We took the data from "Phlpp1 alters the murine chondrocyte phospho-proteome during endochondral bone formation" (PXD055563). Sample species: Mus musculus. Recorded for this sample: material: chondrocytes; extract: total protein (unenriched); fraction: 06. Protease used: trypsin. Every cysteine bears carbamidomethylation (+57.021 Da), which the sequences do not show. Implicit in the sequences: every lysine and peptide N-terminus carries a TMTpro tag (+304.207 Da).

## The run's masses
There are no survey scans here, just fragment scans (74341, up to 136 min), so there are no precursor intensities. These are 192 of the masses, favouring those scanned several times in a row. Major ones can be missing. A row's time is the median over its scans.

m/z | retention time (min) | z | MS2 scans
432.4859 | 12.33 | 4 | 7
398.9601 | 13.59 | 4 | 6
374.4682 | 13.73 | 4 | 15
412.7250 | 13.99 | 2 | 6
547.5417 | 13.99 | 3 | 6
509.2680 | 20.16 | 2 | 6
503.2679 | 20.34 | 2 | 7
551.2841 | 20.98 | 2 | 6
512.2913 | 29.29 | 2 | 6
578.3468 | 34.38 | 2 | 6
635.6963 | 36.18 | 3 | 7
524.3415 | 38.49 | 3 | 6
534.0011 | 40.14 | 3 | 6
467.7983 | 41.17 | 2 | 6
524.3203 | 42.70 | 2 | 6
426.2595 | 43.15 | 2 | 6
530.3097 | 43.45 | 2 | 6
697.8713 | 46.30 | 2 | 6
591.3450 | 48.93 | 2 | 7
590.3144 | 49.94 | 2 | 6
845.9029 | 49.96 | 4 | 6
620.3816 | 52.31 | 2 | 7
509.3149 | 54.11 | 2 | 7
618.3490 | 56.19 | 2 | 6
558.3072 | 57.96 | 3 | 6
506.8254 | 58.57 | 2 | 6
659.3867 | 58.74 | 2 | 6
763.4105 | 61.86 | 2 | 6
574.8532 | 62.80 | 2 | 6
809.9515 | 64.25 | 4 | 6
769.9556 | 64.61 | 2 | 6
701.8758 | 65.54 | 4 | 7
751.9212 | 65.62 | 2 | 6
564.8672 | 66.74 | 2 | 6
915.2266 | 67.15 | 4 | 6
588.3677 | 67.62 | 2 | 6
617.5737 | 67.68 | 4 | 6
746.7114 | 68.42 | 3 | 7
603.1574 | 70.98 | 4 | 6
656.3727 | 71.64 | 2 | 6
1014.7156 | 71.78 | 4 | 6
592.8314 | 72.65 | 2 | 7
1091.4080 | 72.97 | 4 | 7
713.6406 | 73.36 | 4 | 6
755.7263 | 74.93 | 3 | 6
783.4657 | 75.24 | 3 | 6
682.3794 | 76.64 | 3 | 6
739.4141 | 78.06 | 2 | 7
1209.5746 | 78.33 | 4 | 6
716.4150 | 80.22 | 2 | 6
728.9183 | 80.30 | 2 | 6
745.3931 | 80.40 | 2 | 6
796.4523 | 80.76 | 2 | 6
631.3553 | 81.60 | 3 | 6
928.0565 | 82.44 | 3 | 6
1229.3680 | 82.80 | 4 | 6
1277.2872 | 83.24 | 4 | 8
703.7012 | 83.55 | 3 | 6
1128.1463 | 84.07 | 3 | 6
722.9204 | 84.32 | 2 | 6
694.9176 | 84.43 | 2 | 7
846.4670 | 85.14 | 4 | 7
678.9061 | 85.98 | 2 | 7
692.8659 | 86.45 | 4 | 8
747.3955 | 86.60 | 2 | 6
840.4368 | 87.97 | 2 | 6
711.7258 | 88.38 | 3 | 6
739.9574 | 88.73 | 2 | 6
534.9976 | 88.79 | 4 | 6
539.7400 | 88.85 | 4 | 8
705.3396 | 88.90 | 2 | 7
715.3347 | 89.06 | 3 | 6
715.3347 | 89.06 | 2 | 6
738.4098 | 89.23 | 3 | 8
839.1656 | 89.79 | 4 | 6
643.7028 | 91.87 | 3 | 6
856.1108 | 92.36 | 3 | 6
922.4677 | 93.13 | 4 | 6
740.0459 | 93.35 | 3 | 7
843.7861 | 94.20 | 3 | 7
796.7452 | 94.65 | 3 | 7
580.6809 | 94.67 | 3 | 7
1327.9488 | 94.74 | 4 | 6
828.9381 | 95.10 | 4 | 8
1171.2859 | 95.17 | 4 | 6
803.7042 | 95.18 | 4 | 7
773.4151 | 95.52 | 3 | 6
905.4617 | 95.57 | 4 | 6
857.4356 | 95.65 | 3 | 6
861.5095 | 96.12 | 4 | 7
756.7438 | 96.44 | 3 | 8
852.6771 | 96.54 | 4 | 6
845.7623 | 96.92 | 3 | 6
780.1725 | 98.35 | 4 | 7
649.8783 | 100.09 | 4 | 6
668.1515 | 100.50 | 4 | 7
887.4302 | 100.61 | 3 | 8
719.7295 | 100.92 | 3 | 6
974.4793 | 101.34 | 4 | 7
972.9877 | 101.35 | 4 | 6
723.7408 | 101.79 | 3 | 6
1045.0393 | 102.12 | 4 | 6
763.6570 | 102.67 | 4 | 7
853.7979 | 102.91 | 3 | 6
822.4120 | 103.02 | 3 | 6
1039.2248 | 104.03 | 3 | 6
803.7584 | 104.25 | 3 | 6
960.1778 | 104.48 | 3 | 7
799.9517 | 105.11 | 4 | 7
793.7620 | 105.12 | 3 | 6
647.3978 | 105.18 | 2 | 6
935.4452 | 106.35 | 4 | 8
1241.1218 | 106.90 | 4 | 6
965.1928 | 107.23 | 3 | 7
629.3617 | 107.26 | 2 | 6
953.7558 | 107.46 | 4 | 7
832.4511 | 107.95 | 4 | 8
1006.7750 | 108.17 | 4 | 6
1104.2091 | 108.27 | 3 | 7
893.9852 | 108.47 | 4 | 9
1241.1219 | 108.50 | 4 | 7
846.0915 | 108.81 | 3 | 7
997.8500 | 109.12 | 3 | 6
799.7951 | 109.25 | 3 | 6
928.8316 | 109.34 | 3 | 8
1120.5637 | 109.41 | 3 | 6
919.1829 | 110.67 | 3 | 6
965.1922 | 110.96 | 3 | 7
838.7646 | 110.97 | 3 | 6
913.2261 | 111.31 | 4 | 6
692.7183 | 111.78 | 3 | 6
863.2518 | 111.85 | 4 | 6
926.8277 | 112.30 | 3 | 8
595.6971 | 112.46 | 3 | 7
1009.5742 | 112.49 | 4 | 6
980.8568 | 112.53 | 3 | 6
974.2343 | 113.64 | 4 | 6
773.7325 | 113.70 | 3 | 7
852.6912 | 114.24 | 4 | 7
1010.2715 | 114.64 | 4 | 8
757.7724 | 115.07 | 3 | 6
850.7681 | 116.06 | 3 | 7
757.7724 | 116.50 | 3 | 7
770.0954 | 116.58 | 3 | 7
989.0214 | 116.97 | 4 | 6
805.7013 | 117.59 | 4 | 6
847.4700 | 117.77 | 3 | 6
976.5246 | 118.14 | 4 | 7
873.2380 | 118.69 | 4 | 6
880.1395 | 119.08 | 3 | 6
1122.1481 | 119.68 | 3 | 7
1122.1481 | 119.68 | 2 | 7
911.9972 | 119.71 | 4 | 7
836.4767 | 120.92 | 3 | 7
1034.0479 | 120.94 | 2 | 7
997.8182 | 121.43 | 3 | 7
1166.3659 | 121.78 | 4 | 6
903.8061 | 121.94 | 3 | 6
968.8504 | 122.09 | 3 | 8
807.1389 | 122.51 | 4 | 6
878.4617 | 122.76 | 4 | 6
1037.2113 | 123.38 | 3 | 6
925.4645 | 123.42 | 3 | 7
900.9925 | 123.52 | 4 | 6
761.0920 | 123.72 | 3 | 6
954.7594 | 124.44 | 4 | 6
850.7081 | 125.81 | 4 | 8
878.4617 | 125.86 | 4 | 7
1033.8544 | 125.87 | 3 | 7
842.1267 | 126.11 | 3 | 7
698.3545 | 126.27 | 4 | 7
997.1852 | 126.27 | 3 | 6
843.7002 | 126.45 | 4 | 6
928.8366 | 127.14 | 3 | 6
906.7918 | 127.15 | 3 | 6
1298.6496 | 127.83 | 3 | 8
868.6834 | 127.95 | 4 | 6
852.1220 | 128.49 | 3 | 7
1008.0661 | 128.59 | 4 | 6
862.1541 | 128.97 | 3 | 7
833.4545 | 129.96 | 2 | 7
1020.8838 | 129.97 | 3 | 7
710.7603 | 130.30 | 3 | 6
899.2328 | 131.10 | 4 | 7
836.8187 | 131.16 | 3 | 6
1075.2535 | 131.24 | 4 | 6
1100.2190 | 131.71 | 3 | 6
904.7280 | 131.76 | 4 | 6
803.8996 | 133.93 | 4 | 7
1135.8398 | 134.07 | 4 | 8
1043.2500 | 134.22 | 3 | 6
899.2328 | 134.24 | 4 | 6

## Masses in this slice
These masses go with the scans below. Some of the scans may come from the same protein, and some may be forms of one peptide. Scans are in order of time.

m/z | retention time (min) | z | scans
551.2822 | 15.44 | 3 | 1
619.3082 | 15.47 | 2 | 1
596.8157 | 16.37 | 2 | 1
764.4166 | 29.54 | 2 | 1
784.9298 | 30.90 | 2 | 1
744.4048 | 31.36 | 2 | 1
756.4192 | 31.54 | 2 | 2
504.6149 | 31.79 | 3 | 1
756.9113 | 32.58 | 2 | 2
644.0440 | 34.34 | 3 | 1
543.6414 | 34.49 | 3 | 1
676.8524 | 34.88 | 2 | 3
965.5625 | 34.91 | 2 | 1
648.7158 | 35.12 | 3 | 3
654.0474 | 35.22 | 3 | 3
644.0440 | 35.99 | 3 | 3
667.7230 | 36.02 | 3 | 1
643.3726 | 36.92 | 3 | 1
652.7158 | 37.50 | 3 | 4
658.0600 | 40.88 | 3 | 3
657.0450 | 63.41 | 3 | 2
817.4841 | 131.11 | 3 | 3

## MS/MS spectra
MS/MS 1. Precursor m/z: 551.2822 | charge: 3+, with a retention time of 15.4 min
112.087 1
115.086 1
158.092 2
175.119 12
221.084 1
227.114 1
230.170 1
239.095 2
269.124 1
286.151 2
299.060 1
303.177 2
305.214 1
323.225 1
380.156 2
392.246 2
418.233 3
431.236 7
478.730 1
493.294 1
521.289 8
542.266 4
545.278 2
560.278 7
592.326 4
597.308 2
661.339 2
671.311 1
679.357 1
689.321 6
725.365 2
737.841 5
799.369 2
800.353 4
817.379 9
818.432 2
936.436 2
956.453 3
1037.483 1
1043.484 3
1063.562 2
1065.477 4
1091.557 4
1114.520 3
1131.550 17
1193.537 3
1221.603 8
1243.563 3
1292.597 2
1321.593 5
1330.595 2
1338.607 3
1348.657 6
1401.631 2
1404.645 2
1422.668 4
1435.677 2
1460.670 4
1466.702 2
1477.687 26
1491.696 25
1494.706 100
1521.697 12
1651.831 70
Interpretation: SEASRQEEQQR [almost certain]
Source protein: Ribosome-binding protein 1 (Rrbp1, Q99PL5)
Ions assigned:
- 175.12: y1
- 303.18: y2
- 431.24: y3
- 560.28: y4
- 689.32: y5
- 817.38: y6
- 1131.55: y9
- 392.25: b1
- 521.29: b2
- 592.33: b3
- 679.36: b4
- 418.23: b5(2+)
- 1221.60: b8
- 158.09: y1-NH3
- 286.15: y2-NH3
- 542.27: y4-H2O
- 671.31: y5-H2O
- 799.37: y6-H2O
- 800.35: y6-NH3
- 956.45: y7-NH3
- 478.73: y7-NH3(2+)
- 1043.48: y8-NH3
- 1114.52: y9-NH3
- 1243.56: y10-NH3
- 818.43: b5-NH3
- 493.29: a2
- 545.28: prec-H2O(3+)
- 1651.83: prec
- 112.09: R-NH3 immonium
- 305.21: whole tag

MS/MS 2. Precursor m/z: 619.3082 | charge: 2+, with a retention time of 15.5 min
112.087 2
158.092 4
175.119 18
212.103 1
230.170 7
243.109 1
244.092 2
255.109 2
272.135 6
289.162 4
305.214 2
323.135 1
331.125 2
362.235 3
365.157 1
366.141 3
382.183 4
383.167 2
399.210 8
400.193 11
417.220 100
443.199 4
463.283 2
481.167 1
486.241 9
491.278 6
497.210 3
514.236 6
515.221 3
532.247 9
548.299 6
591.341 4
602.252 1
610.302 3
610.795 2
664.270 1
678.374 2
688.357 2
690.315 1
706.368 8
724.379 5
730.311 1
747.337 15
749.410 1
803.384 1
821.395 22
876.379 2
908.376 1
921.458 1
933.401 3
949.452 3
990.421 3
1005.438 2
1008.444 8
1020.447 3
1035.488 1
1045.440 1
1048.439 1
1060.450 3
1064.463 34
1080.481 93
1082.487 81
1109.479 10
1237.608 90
Interpretation: GEGASN(+0.98)QNR [almost certain]
Source protein: Ribosome-binding protein 1 (Rrbp1, Q99PL5)
Ions assigned:
- 175.12: y1
- 289.16: y2
- 417.22: y3
- 532.25: y4
- 690.32: y6
- 747.34: y7
- 876.38: y8
- 362.24: b1
- 491.28: b2
- 548.30: b3
- 706.37: b5
- 821.40: b6
- 949.45: b7
- 158.09: y1-NH3
- 272.14: y2-NH3
- 399.21: y3-H2O
- 400.19: y3-NH3
- 514.24: y4-H2O
- 515.22: y4-NH3
- 602.25: y5-NH3
- 730.31: y7-NH3
- 688.36: b5-H2O
- 803.38: b6-H2O
- 463.28: a2
- 678.37: a5
- 921.46: a7
- 610.30: prec-H2O(2+)
- 610.80: prec-NH3(2+)
- 1237.61: prec
- 331.13: internal SN(+0.98)Q
- 112.09: R-NH3 immonium
- 305.21: whole tag

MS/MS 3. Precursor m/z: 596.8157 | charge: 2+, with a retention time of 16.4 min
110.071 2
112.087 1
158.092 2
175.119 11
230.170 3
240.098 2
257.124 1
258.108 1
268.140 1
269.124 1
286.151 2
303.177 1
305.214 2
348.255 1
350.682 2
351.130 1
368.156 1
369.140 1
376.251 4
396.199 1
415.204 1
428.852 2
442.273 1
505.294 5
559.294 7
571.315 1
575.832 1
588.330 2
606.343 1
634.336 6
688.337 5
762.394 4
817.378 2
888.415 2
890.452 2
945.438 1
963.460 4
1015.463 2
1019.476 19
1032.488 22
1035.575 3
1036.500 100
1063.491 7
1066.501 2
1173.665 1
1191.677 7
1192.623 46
Interpretation: AQ(+0.98)EQQQR [almost certain]
Source protein: Ribosome-binding protein 1 (Rrbp1, Q99PL5)
Ions assigned:
- 175.12: y1
- 303.18: y2
- 559.29: y4
- 688.34: y5
- 817.38: y6
- 376.25: b1
- 505.29: b2
- 634.34: b3
- 762.39: b4
- 890.45: b5
- 158.09: y1-NH3
- 286.15: y2-NH3
- 348.26: a1
- 606.34: a3
- 1192.62: prec
- 112.09: R-NH3 immonium
- 305.21: whole tag

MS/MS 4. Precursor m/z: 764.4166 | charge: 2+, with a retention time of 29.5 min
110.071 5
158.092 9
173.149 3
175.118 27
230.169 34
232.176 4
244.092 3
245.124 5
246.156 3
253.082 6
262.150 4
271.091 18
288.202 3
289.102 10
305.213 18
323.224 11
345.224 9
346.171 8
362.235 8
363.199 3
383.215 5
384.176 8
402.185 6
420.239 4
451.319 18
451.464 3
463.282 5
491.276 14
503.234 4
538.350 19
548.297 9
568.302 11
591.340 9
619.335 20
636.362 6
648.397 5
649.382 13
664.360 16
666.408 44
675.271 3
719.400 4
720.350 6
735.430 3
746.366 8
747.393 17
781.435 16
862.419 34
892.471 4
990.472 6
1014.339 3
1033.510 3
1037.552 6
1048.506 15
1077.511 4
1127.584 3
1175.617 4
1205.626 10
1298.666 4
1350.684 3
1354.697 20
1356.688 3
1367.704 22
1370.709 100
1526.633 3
Interpretation: GEGAQN(+0.98)QSK [almost certain]
Source protein: Ribosome-binding protein 1 (Rrbp1, Q99PL5)
Ions assigned:
- 451.32: y1
- 538.35: y2
- 666.41: y3
- 781.44: y4
- 1037.55: y7
- 362.24: b1
- 491.28: b2
- 548.30: b3
- 619.34: b4
- 747.39: b5
- 862.42: b6
- 990.47: b7
- 1077.51: b8
- 648.40: y3-H2O
- 649.38: y3-NH3
- 892.47: y5-NH3
- 463.28: a2
- 591.34: a4
- 719.40: a5
- 305.21: whole tag

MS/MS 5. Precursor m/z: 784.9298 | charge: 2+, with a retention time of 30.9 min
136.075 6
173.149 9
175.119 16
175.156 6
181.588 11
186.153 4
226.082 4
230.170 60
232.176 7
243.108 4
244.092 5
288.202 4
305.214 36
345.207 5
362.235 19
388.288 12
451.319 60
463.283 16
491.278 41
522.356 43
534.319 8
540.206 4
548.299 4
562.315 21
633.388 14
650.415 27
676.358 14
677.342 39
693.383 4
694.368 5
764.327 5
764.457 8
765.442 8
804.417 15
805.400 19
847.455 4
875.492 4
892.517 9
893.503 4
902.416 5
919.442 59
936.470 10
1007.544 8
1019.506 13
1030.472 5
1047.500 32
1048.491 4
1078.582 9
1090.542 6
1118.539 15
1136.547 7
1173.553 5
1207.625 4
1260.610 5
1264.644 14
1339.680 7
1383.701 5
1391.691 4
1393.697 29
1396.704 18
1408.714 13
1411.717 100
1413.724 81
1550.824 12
Interpretation: GEAN(+0.98)QNQAK [more likely than not]; alternatively GEANQN(+0.98)QAK [less likely]
The site of the modification is ambiguous.
Source protein: Ribosome-binding protein 1 (Rrbp1, Q99PL5)
Ions assigned, taking the likeliest candidate:
- 451.32: y1
- 522.36: y2
- 650.42: y3
- 764.46: y4
- 892.52: y5
- 1007.54: y6
- 1078.58: y7
- 1207.63: y8
- 362.24: b1
- 491.28: b2
- 562.32: b3
- 677.34: b4
- 805.40: b5
- 919.44: b6
- 1047.50: b7
- 1118.54: b8
- 633.39: y3-NH3
- 875.49: y5-NH3
- 902.42: b6-NH3
- 1030.47: b7-NH3
- 463.28: a2
- 534.32: a3
- 1019.51: a7
- 1090.54: a8
- 243.11: internal QN
- 244.09: internal N(+0.98)Q
- 305.21: whole tag

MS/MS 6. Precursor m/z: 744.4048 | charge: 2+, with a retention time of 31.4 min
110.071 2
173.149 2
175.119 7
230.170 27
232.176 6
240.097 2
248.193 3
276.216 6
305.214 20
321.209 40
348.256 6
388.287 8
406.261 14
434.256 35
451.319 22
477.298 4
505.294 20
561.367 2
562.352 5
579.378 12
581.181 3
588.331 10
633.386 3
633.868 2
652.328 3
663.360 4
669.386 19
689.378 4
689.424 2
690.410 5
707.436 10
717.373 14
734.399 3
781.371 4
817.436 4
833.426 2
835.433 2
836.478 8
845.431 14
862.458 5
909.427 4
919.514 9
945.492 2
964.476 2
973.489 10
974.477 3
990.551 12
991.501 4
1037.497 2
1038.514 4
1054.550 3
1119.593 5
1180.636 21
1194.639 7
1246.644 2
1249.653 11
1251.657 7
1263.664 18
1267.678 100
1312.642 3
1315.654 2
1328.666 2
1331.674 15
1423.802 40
Interpretation: EAM(+15.99)EQQK [almost certain]
Source protein: Ribosome-binding protein 1 (Rrbp1, Q99PL5)
Ions assigned:
- 451.32: y1
- 579.38: y2
- 707.44: y3
- 836.48: y4
- 1054.55: y6
- 434.26: b1
- 505.29: b2
- 652.33: b3
- 781.37: b4
- 909.43: b5
- 1037.50: b6
- 561.37: y2-H2O
- 562.35: y2-NH3
- 689.42: y3-H2O
- 690.41: y3-NH3
- 919.51: y5-CH4SO
- 990.55: y6-CH4SO
- 588.33: b3-CH4SO
- 717.37: b4-CH4SO
- 845.43: b5-CH4SO
- 973.49: b6-CH4SO
- 406.26: a1
- 477.30: a2
- 305.21: whole tag

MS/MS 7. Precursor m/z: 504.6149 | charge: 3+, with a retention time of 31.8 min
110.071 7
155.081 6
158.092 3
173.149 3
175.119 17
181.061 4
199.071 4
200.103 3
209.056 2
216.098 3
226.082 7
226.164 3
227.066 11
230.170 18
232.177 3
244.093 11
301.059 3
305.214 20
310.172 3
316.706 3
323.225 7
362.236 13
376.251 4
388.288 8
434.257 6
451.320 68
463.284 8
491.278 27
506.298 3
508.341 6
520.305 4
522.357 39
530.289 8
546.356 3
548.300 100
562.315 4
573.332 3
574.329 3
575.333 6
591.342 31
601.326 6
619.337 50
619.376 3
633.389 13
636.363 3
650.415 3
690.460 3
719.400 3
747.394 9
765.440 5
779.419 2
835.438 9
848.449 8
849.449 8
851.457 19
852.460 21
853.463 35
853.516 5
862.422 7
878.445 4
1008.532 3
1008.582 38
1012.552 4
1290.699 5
Interpretation: GEGAQN(+0.98)QAK [almost certain]
Source protein: Ribosome-binding protein 1 (Rrbp1, Q99PL5)
Ions assigned:
- 451.32: y1
- 226.16: y1(2+)
- 522.36: y2
- 650.42: y3
- 765.44: y4
- 362.24: b1
- 491.28: b2
- 548.30: b3
- 619.34: b4
- 747.39: b5
- 862.42: b6
- 633.39: y3-NH3
- 530.29: b3-H2O
- 601.33: b4-H2O
- 463.28: a2
- 520.31: a3
- 591.34: a4
- 719.40: a5
- 200.10: internal AQ
- 216.10: internal QN(+0.98)-CO
- 244.09: internal QN(+0.98)
- 305.21: whole tag

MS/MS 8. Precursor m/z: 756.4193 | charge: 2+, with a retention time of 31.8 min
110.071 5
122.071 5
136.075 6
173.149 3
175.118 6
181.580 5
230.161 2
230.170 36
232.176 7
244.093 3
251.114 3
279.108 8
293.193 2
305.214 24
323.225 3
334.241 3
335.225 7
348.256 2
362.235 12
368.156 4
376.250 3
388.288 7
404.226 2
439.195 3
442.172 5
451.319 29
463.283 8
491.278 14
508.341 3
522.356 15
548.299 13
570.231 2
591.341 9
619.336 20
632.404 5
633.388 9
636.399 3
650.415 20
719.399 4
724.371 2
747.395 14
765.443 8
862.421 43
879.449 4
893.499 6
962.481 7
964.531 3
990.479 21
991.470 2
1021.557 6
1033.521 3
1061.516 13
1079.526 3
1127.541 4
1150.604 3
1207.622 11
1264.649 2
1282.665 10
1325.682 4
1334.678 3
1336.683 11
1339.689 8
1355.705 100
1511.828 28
Same neutral mass as scan 7, in a different charge state and at about the same time. Recurring here: that scan's b3, b4, b5, b6, y1, y2, y3 and y4.
Interpretation: GEGAQN(+0.98)QAK [almost certain]
Source protein: Ribosome-binding protein 1 (Rrbp1, Q99PL5)
Ions assigned:
- 451.32: y1
- 522.36: y2
- 650.42: y3
- 765.44: y4
- 893.50: y5
- 964.53: y6
- 1021.56: y7
- 1150.60: y8
- 362.24: b1
- 491.28: b2
- 548.30: b3
- 619.34: b4
- 747.40: b5
- 862.42: b6
- 990.48: b7
- 1061.52: b8
- 632.40: y3-H2O
- 633.39: y3-NH3
- 334.24: a1
- 463.28: a2
- 591.34: a4
- 719.40: a5
- 962.48: a7
- 1033.52: a8
- 1511.83: prec
- 244.09: internal QN(+0.98)
- 305.21: whole tag

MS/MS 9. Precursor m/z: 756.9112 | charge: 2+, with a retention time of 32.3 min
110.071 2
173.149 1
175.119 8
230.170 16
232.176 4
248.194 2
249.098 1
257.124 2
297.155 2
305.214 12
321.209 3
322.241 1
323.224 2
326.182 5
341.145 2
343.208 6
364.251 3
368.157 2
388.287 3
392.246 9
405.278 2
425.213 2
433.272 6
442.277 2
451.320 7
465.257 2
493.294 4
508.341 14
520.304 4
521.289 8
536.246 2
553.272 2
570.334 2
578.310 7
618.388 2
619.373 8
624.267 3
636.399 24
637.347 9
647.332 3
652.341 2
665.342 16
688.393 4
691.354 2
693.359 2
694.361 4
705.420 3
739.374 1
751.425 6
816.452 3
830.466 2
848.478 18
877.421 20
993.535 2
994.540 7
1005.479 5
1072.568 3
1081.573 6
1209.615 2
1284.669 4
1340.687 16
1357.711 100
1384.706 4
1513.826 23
Interpretation: SEGSPN(+0.98)QGK [almost certain]
Source protein: Ribosome-binding protein 1 (Rrbp1, Q99PL5)
Ions assigned:
- 451.32: y1
- 508.34: y2
- 636.40: y3
- 751.43: y4
- 848.48: y5
- 392.25: b1
- 521.29: b2
- 578.31: b3
- 665.34: b4
- 877.42: b6
- 1005.48: b7
- 618.39: y3-H2O
- 619.37: y3-NH3
- 647.33: b4-H2O
- 364.25: a1
- 493.29: a2
- 637.35: a4
- 341.15: internal PN(+0.98)Q
- 305.21: whole tag

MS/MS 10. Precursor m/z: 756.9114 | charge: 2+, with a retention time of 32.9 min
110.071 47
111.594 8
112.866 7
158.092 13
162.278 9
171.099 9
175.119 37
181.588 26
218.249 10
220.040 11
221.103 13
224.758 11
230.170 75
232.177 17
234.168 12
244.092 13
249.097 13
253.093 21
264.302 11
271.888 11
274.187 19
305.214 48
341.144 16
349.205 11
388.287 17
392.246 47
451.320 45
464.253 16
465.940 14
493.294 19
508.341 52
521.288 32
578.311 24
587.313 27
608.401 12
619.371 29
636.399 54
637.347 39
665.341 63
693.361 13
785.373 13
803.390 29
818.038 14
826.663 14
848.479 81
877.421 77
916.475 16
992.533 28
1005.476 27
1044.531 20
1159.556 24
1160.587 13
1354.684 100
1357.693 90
The same precursor as scan 9. Recurring here: that scan's b3, b4, b6, b7, y1, y2, y3 and y5.
Interpretation: SEGSPN(+0.98)QGK [almost certain]
Source protein: Ribosome-binding protein 1 (Rrbp1, Q99PL5)
Ions assigned:
- 451.32: y1
- 508.34: y2
- 636.40: y3
- 848.48: y5
- 992.53: y7
- 392.25: b1
- 521.29: b2
- 578.31: b3
- 665.34: b4
- 877.42: b6
- 1005.48: b7
- 619.37: y3-NH3
- 493.29: a2
- 637.35: a4
- 341.14: internal PN(+0.98)Q
- 305.21: whole tag

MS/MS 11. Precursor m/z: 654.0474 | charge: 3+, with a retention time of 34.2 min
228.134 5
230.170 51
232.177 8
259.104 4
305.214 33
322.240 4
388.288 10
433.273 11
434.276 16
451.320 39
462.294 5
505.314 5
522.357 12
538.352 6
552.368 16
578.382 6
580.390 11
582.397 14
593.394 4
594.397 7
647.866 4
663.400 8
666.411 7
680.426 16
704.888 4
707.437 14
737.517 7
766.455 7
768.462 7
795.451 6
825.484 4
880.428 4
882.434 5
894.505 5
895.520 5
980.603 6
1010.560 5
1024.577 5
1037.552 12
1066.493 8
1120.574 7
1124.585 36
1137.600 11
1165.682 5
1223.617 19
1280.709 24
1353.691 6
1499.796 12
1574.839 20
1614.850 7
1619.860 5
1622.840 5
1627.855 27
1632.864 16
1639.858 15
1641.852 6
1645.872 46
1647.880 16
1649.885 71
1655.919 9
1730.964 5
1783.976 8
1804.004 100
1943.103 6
Interpretation: KGEGGQN(+0.98)QTK [almost certain]
Source protein: Ribosome-binding protein 1 (Rrbp1, Q99PL5)
Ions assigned:
- 451.32: y1
- 552.37: y2
- 680.43: y3
- 795.45: y4
- 1037.55: y7
- 1223.62: y9
- 737.52: b1
- 462.29: b3(2+)
- 980.60: b4
- 1165.68: b6
- 1280.71: b7
- 704.89: b8(2+)
- 663.40: y3-NH3
- 305.21: whole tag

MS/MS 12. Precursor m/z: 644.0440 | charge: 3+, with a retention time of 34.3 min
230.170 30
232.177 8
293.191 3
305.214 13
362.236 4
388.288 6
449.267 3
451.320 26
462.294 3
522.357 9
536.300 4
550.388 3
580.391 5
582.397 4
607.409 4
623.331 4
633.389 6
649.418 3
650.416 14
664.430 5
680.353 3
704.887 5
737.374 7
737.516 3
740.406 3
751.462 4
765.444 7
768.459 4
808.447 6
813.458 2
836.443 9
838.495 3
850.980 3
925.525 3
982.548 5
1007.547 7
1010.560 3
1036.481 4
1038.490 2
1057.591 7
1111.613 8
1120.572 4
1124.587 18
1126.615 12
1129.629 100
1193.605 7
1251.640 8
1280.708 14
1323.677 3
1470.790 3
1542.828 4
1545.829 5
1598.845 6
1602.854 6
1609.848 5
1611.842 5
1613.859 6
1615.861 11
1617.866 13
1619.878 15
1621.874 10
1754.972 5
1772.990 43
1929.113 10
Interpretation: KGEGGQN(+0.98)QAK [almost certain]
Source protein: Ribosome-binding protein 1 (Rrbp1, Q99PL5)
Ions assigned:
- 451.32: y1
- 522.36: y2
- 650.42: y3
- 765.44: y4
- 1007.55: y7
- 1193.61: y9
- 737.52: b1
- 462.29: b3(2+)
- 1280.71: b7
- 704.89: b8(2+)
- 740.41: b9(2+)
- 633.39: y3-NH3
- 305.21: whole tag

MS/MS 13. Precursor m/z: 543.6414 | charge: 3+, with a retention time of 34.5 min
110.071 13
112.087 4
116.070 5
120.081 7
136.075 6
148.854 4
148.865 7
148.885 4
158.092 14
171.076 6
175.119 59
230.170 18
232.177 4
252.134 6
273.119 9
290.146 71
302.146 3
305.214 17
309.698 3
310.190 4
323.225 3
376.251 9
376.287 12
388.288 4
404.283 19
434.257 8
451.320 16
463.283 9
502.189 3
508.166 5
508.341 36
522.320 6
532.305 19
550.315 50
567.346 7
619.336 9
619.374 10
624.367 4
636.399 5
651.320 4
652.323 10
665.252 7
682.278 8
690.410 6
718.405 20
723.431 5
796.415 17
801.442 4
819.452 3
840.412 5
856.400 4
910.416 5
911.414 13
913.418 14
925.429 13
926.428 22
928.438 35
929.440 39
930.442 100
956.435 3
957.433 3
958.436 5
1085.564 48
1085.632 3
Interpretation: ASSPATSSQGK [almost certain]
Source protein: Ribosome-binding protein 1 (Rrbp1, Q99PL5)
Ions assigned:
- 451.32: y1
- 508.34: y2
- 636.40: y3
- 723.43: y4
- 376.25: b1
- 463.28: b2
- 550.32: b3
- 718.41: b5
- 819.45: b6
- 619.37: y3-NH3
- 310.19: y3-NH3(2+)
- 532.31: b3-H2O
- 801.44: b6-H2O
- 522.32: a3
- 690.41: a5
- 273.12: internal SQG
- 305.21: whole tag

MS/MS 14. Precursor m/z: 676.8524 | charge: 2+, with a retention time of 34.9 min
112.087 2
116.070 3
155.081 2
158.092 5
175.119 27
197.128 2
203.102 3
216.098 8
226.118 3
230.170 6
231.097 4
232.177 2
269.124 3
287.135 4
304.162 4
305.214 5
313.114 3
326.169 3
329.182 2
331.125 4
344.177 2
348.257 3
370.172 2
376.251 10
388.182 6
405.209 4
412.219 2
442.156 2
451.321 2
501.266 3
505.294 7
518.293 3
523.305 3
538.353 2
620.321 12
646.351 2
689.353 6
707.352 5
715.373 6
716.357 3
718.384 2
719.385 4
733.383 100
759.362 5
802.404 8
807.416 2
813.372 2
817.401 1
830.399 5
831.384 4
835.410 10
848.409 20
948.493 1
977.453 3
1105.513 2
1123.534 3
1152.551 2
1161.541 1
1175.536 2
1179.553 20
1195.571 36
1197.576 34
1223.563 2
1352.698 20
Interpretation: AEN(+0.98)SQLTER [almost certain]
Source protein: Ribosome-binding protein 1 (Rrbp1, Q99PL5)
Ions assigned:
- 175.12: y1
- 304.16: y2
- 405.21: y3
- 518.29: y4
- 646.35: y5
- 733.38: y6
- 848.41: y7
- 977.45: y8
- 376.25: b1
- 505.29: b2
- 620.32: b3
- 707.35: b4
- 835.41: b5
- 948.49: b6
- 158.09: y1-NH3
- 287.14: y2-NH3
- 388.18: y3-NH3
- 501.27: y4-NH3
- 715.37: y6-H2O
- 716.36: y6-NH3
- 830.40: y7-H2O
- 831.38: y7-NH3
- 817.40: b5-H2O
- 348.26: a1
- 807.42: a5
- 1352.70: prec
- 203.10: internal TE-CO
- 216.10: internal SQ
- 231.10: internal TE
- 313.11: internal N(+0.98)SQ-H2O
- 329.18: internal SQL
- 331.13: internal N(+0.98)SQ
- 112.09: R-NH3 immonium
- 305.21: whole tag

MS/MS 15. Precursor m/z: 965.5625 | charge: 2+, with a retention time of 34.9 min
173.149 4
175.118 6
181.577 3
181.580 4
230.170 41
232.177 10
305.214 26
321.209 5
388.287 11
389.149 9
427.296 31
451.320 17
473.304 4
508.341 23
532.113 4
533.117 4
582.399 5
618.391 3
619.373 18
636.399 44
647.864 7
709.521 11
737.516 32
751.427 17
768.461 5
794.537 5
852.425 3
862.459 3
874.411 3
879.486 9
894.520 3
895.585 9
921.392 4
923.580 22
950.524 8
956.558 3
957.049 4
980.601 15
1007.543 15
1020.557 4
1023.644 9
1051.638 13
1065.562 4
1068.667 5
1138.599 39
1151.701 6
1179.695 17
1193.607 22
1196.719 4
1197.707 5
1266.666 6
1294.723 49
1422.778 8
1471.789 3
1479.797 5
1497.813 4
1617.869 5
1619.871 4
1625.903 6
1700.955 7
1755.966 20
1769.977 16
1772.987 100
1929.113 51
Interpretation: KGEGAQN(+0.98)QGK [almost certain]
Source protein: Ribosome-binding protein 1 (Rrbp1, Q99PL5)
Ions assigned:
- 451.32: y1
- 508.34: y2
- 636.40: y3
- 751.43: y4
- 879.49: y5
- 950.52: y6
- 1007.54: y7
- 1193.61: y9
- 737.52: b1
- 794.54: b2
- 923.58: b3
- 980.60: b4
- 1051.64: b5
- 1179.70: b6
- 1294.72: b7
- 647.86: b7(2+)
- 1422.78: b8
- 1479.80: b9
- 618.39: y3-H2O
- 619.37: y3-NH3
- 862.46: y5-NH3
- 709.52: a1
- 895.59: a3
- 1023.64: a5
- 1151.70: a6
- 956.56: prec-H2O(2+)
- 957.05: prec-NH3(2+)
- 305.21: whole tag

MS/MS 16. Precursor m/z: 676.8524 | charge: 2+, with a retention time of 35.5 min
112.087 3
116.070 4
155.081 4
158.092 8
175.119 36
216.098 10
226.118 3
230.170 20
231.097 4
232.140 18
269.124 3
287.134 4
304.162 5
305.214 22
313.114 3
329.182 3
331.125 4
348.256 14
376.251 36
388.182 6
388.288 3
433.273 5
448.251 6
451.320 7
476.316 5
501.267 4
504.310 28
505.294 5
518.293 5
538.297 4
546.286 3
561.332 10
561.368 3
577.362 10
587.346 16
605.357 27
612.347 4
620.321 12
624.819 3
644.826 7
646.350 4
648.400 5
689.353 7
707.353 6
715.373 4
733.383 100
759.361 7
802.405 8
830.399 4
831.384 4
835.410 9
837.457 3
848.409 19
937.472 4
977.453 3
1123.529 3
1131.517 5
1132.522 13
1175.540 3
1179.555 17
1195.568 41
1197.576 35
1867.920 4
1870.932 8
Same precursor as scan 14. Recurring here: that scan's b5, y1, y2, y4, y5, y6, y7 and y8.
Interpretation: AEN(+0.98)SQLTER [almost certain]
Source protein: Ribosome-binding protein 1 (Rrbp1, Q99PL5)
Ions assigned:
- 175.12: y1
- 304.16: y2
- 518.29: y4
- 646.35: y5
- 733.38: y6
- 848.41: y7
- 977.45: y8
- 376.25: b1
- 505.29: b2
- 620.32: b3
- 707.35: b4
- 835.41: b5
- 158.09: y1-NH3
- 287.13: y2-NH3
- 388.18: y3-NH3
- 501.27: y4-NH3
- 715.37: y6-H2O
- 830.40: y7-H2O
- 831.38: y7-NH3
- 348.26: a1
- 216.10: internal SQ
- 231.10: internal TE
- 313.11: internal N(+0.98)SQ-H2O
- 329.18: internal SQL
- 331.13: internal N(+0.98)SQ
- 112.09: R-NH3 immonium
- 305.21: whole tag

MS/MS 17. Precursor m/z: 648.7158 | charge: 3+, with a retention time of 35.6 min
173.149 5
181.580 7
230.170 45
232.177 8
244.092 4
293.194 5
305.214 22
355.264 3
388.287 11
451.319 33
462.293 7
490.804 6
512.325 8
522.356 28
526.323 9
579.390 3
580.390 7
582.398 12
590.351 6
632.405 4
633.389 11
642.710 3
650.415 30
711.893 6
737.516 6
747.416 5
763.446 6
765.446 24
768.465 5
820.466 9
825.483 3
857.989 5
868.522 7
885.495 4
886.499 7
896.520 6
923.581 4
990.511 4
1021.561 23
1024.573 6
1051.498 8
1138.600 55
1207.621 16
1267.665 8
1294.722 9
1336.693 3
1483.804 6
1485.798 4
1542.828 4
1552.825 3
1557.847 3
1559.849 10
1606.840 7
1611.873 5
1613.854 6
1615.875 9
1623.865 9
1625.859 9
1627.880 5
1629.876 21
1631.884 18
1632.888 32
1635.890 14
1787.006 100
Compared with scan 8, this peptide measures about 432.30 Da heavier. The peaks in common include scan 8's y1, y2, y3, y4 and y7. Shifted by that mass: that scan's b2 to 923.58 (b3 here), b6 to 1294.72 (b7 here).
Interpretation: KGEGAQN(+0.98)QAK [almost certain]
Source protein: Ribosome-binding protein 1 (Rrbp1, Q99PL5)
Ions assigned:
- 451.32: y1
- 522.36: y2
- 650.42: y3
- 765.45: y4
- 1021.56: y7
- 1207.62: y9
- 737.52: b1
- 923.58: b3
- 462.29: b3(2+)
- 490.80: b4(2+)
- 526.32: b5(2+)
- 590.35: b6(2+)
- 1294.72: b7
- 711.89: b8(2+)
- 747.42: b9(2+)
- 632.41: y3-H2O
- 633.39: y3-NH3
- 642.71: prec-H2O(3+)
- 244.09: internal GEG
- 305.21: whole tag

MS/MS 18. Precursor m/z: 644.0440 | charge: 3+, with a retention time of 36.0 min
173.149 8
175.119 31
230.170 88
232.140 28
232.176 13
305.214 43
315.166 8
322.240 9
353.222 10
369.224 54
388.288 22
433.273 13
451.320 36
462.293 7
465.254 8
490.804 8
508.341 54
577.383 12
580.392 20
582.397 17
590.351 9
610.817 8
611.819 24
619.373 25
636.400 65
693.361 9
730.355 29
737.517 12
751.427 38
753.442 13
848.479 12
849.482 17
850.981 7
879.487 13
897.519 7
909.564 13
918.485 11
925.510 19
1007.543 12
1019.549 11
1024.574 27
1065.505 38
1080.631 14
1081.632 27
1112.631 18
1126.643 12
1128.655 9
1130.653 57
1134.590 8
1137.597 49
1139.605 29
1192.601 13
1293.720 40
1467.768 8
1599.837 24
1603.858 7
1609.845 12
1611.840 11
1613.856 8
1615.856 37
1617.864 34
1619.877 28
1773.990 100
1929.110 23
Same neutral mass as scan 15, at another charge. The peaks in common include scan 15's b1, y1, y2, y3, y4, y5 and y7.
Interpretation: KGEGAQN(+0.98)QGK [almost certain]
Source protein: Ribosome-binding protein 1 (Rrbp1, Q99PL5)
Ions assigned:
- 451.32: y1
- 508.34: y2
- 636.40: y3
- 751.43: y4
- 879.49: y5
- 1007.54: y7
- 737.52: b1
- 462.29: b3(2+)
- 490.80: b4(2+)
- 590.35: b6(2+)
- 619.37: y3-NH3
- 305.21: whole tag

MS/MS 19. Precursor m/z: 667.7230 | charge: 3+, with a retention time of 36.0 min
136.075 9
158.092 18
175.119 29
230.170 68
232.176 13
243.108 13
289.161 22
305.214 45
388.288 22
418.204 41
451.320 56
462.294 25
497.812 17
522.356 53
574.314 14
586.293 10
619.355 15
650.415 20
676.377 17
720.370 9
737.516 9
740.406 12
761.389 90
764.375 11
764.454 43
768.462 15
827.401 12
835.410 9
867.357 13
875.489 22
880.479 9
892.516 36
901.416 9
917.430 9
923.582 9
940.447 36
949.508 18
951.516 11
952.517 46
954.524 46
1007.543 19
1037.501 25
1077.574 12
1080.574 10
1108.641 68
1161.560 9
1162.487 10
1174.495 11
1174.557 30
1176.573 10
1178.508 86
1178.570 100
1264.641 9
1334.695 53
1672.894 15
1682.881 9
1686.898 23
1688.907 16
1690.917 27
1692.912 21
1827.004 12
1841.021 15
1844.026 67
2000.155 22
Interpretation: KGEAN(+0.98)QNQAK [almost certain]
Source protein: Ribosome-binding protein 1 (Rrbp1, Q99PL5)
Ions assigned:
- 451.32: y1
- 522.36: y2
- 650.42: y3
- 764.45: y4
- 892.52: y5
- 1007.54: y6
- 1264.64: y9
- 737.52: b1
- 923.58: b3
- 462.29: b3(2+)
- 497.81: b4(2+)
- 619.36: b6(2+)
- 676.38: b7(2+)
- 740.41: b8(2+)
- 875.49: y5-NH3
- 305.21: whole tag

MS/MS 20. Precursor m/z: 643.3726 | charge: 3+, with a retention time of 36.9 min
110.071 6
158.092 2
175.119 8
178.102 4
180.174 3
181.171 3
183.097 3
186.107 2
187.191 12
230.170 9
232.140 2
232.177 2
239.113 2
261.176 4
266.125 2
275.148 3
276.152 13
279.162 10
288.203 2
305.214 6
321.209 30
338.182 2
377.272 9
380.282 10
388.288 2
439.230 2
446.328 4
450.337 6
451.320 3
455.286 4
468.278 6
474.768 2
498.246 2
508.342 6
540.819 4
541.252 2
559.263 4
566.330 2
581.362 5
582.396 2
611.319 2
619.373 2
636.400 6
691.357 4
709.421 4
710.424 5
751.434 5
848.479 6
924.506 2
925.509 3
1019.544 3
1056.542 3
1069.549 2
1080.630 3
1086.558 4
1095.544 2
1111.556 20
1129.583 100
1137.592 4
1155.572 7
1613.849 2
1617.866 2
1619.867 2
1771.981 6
Interpretation: KGDGNPN(+0.98)QGK [highly likely]
Source protein: Ribosome-binding protein 1 (Rrbp1, Q99PL5)
Ions assigned:
- 451.32: y1
- 508.34: y2
- 636.40: y3
- 751.43: y4
- 848.48: y5
- 1019.54: y7
- 455.29: b3(2+)
- 1080.63: b5
- 540.82: b5(2+)
- 619.37: y3-NH3
- 305.21: whole tag

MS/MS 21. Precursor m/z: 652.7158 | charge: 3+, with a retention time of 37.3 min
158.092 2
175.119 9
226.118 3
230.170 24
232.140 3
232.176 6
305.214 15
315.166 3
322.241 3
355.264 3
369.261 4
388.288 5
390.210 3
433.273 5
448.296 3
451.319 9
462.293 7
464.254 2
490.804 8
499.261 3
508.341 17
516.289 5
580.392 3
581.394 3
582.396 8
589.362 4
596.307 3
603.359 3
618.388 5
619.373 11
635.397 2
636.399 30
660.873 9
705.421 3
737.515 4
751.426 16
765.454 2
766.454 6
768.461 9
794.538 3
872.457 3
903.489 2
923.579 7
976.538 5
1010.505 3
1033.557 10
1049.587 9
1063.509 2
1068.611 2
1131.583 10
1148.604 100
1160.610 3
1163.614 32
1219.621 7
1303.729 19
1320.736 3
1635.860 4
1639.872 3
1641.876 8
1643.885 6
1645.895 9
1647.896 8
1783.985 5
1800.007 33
Interpretation: KGEGPQN(+0.98)QGK [almost certain]
Source protein: Ribosome-binding protein 1 (Rrbp1, Q99PL5)
Ions assigned:
- 451.32: y1
- 508.34: y2
- 636.40: y3
- 751.43: y4
- 976.54: y6
- 1033.56: y7
- 1219.62: y9
- 737.52: b1
- 369.26: b1(2+)
- 794.54: b2
- 923.58: b3
- 462.29: b3(2+)
- 490.80: b4(2+)
- 603.36: b6(2+)
- 1320.74: b7
- 660.87: b7(2+)
- 618.39: y3-H2O
- 619.37: y3-NH3
- 305.21: whole tag

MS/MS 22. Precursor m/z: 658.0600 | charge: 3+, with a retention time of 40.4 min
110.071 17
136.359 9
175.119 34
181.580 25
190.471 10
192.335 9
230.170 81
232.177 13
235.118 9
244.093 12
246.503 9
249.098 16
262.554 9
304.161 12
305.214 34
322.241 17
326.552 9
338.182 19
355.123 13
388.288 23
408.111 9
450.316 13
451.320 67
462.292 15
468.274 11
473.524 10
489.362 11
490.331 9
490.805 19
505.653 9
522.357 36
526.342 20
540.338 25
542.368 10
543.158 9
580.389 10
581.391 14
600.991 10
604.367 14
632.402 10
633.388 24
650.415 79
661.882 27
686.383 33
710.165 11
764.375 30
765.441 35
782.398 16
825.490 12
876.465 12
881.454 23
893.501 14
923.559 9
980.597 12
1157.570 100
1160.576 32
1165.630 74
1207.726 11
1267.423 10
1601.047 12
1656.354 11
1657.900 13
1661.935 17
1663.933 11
Interpretation: KGEGVQN(+0.98)QAK [almost certain]
Source protein: Ribosome-binding protein 1 (Rrbp1, Q99PL5)
Ions assigned:
- 451.32: y1
- 522.36: y2
- 650.42: y3
- 765.44: y4
- 893.50: y5
- 462.29: b3(2+)
- 980.60: b4
- 490.81: b4(2+)
- 540.34: b5(2+)
- 1207.73: b6
- 604.37: b6(2+)
- 661.88: b7(2+)
- 632.40: y3-H2O
- 633.39: y3-NH3
- 244.09: internal GEG
- 305.21: whole tag

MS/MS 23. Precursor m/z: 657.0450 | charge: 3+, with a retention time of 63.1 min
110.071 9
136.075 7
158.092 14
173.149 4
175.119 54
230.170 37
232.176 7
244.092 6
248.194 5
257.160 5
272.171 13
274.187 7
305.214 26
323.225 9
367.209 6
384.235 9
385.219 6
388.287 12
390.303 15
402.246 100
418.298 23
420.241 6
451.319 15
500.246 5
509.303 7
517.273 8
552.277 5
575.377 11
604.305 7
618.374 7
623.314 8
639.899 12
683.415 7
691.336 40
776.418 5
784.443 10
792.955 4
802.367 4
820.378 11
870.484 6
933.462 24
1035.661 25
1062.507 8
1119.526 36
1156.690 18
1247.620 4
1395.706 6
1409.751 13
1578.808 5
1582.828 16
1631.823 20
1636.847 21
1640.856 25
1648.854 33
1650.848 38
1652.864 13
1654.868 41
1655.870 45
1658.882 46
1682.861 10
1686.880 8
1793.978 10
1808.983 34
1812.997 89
Interpretation: LKGELESSDQVR [almost certain]
Source protein: Ribosome-binding protein 1 (Rrbp1, Q99PL5)
Ions assigned:
- 175.12: y1
- 274.19: y2
- 402.25: y3
- 517.27: y4
- 604.31: y5
- 691.34: y6
- 820.38: y7
- 933.46: y8
- 1062.51: y9
- 1119.53: y10
- 776.42: y11(2+)
- 418.30: b1
- 575.38: b5(2+)
- 639.90: b6(2+)
- 683.42: b7(2+)
- 784.44: b9(2+)
- 158.09: y1-NH3
- 257.16: y2-NH3
- 384.24: y3-H2O
- 385.22: y3-NH3
- 500.25: y4-NH3
- 802.37: y7-H2O
- 390.30: a1
- 305.21: whole tag

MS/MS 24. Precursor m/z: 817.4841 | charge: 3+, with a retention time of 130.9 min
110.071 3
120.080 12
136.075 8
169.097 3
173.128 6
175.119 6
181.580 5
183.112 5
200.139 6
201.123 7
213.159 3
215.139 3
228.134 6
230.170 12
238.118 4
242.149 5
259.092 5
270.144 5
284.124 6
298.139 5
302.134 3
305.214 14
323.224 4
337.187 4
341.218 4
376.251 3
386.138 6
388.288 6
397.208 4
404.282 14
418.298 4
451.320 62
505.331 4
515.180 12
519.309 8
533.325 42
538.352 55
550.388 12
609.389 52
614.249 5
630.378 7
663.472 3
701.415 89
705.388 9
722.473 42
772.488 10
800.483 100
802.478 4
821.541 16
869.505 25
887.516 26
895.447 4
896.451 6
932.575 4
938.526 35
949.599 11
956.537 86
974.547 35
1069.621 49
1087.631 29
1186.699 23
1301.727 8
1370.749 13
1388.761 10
Interpretation: VEPAVSSIVN(+0.98)SIQVLASK [almost certain]
Source protein: Ribosome-binding protein 1 (Rrbp1, Q99PL5)
Ions assigned:
- 451.32: y1
- 538.35: y2
- 609.39: y3
- 722.47: y4
- 821.54: y5
- 949.60: y6
- 404.28: b1
- 533.33: b2
- 630.38: b3
- 701.42: b4
- 800.48: b5
- 887.52: b6
- 974.55: b7
- 1087.63: b8
- 1186.70: b9
- 1301.73: b10
- 1388.76: b11
- 932.58: y6-NH3
- 869.51: b6-H2O
- 956.54: b7-H2O
- 1069.62: b8-H2O
- 1370.75: b11-H2O
- 505.33: a2
- 772.49: a5
- 169.10: internal PA
- 173.13: internal SI-CO
- 183.11: internal SI-H2O
- 200.14: internal QV-CO
- 201.12: internal SI
- 213.16: internal IV
- 228.13: internal QV
- 242.15: internal IQ
- 284.12: internal VN(+0.98)S-H2O
- 298.14: internal EPA
- 302.13: internal VN(+0.98)S
- 341.22: internal IQV
- 397.21: internal EPAV
- 305.21: whole tag

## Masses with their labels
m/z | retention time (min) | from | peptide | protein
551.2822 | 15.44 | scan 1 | SEASRQEEQQR | Rrbp1
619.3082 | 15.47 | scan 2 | GEGASN(+0.98)QNR | Rrbp1
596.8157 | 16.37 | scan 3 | AQ(+0.98)EQQQR | Rrbp1
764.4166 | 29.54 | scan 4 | GEGAQN(+0.98)QSK | Rrbp1
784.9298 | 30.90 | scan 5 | GEAN(+0.98)QNQAK (site uncertain) | Rrbp1
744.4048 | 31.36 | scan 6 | EAM(+15.99)EQQK | Rrbp1
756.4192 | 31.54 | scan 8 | GEGAQN(+0.98)QAK | Rrbp1
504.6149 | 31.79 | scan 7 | GEGAQN(+0.98)QAK | Rrbp1
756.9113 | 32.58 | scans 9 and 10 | SEGSPN(+0.98)QGK | Rrbp1
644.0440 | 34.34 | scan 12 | KGEGGQN(+0.98)QAK | Rrbp1
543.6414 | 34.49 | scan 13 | ASSPATSSQGK | Rrbp1
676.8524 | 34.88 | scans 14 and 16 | AEN(+0.98)SQLTER | Rrbp1
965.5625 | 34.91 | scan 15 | KGEGAQN(+0.98)QGK | Rrbp1
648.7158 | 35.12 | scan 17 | KGEGAQN(+0.98)QAK | Rrbp1
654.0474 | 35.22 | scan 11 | KGEGGQN(+0.98)QTK | Rrbp1
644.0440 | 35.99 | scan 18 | KGEGAQN(+0.98)QGK | Rrbp1
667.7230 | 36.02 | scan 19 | KGEAN(+0.98)QNQAK | Rrbp1
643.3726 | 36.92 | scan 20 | KGDGNPN(+0.98)QGK | Rrbp1
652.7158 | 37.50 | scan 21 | KGEGPQN(+0.98)QGK | Rrbp1
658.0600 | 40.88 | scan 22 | KGEGVQN(+0.98)QAK | Rrbp1
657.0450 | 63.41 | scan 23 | LKGELESSDQVR | Rrbp1
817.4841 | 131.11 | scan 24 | VEPAVSSIVN(+0.98)SIQVLASK | Rrbp1

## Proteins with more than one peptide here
- Scans 1, 2, 3, 4, 5, 6, 7, 8, 9, 10, 11, 12, 13, 14, 15, 16, 17, 18, 19, 20, 21, 22, 23 and 24: 20 peptides of Ribosome-binding protein 1 (Rrbp1, Q99PL5). These scans cover residues 149-166, 189-199, 210-229, 260-269, 321-329, 370-379, 391-420, 722-731, 733-741, 763-771, 1045-1055, 1111-1117, 1151-1159, 1208-1214 and 1383-1394 of its 1605 residues.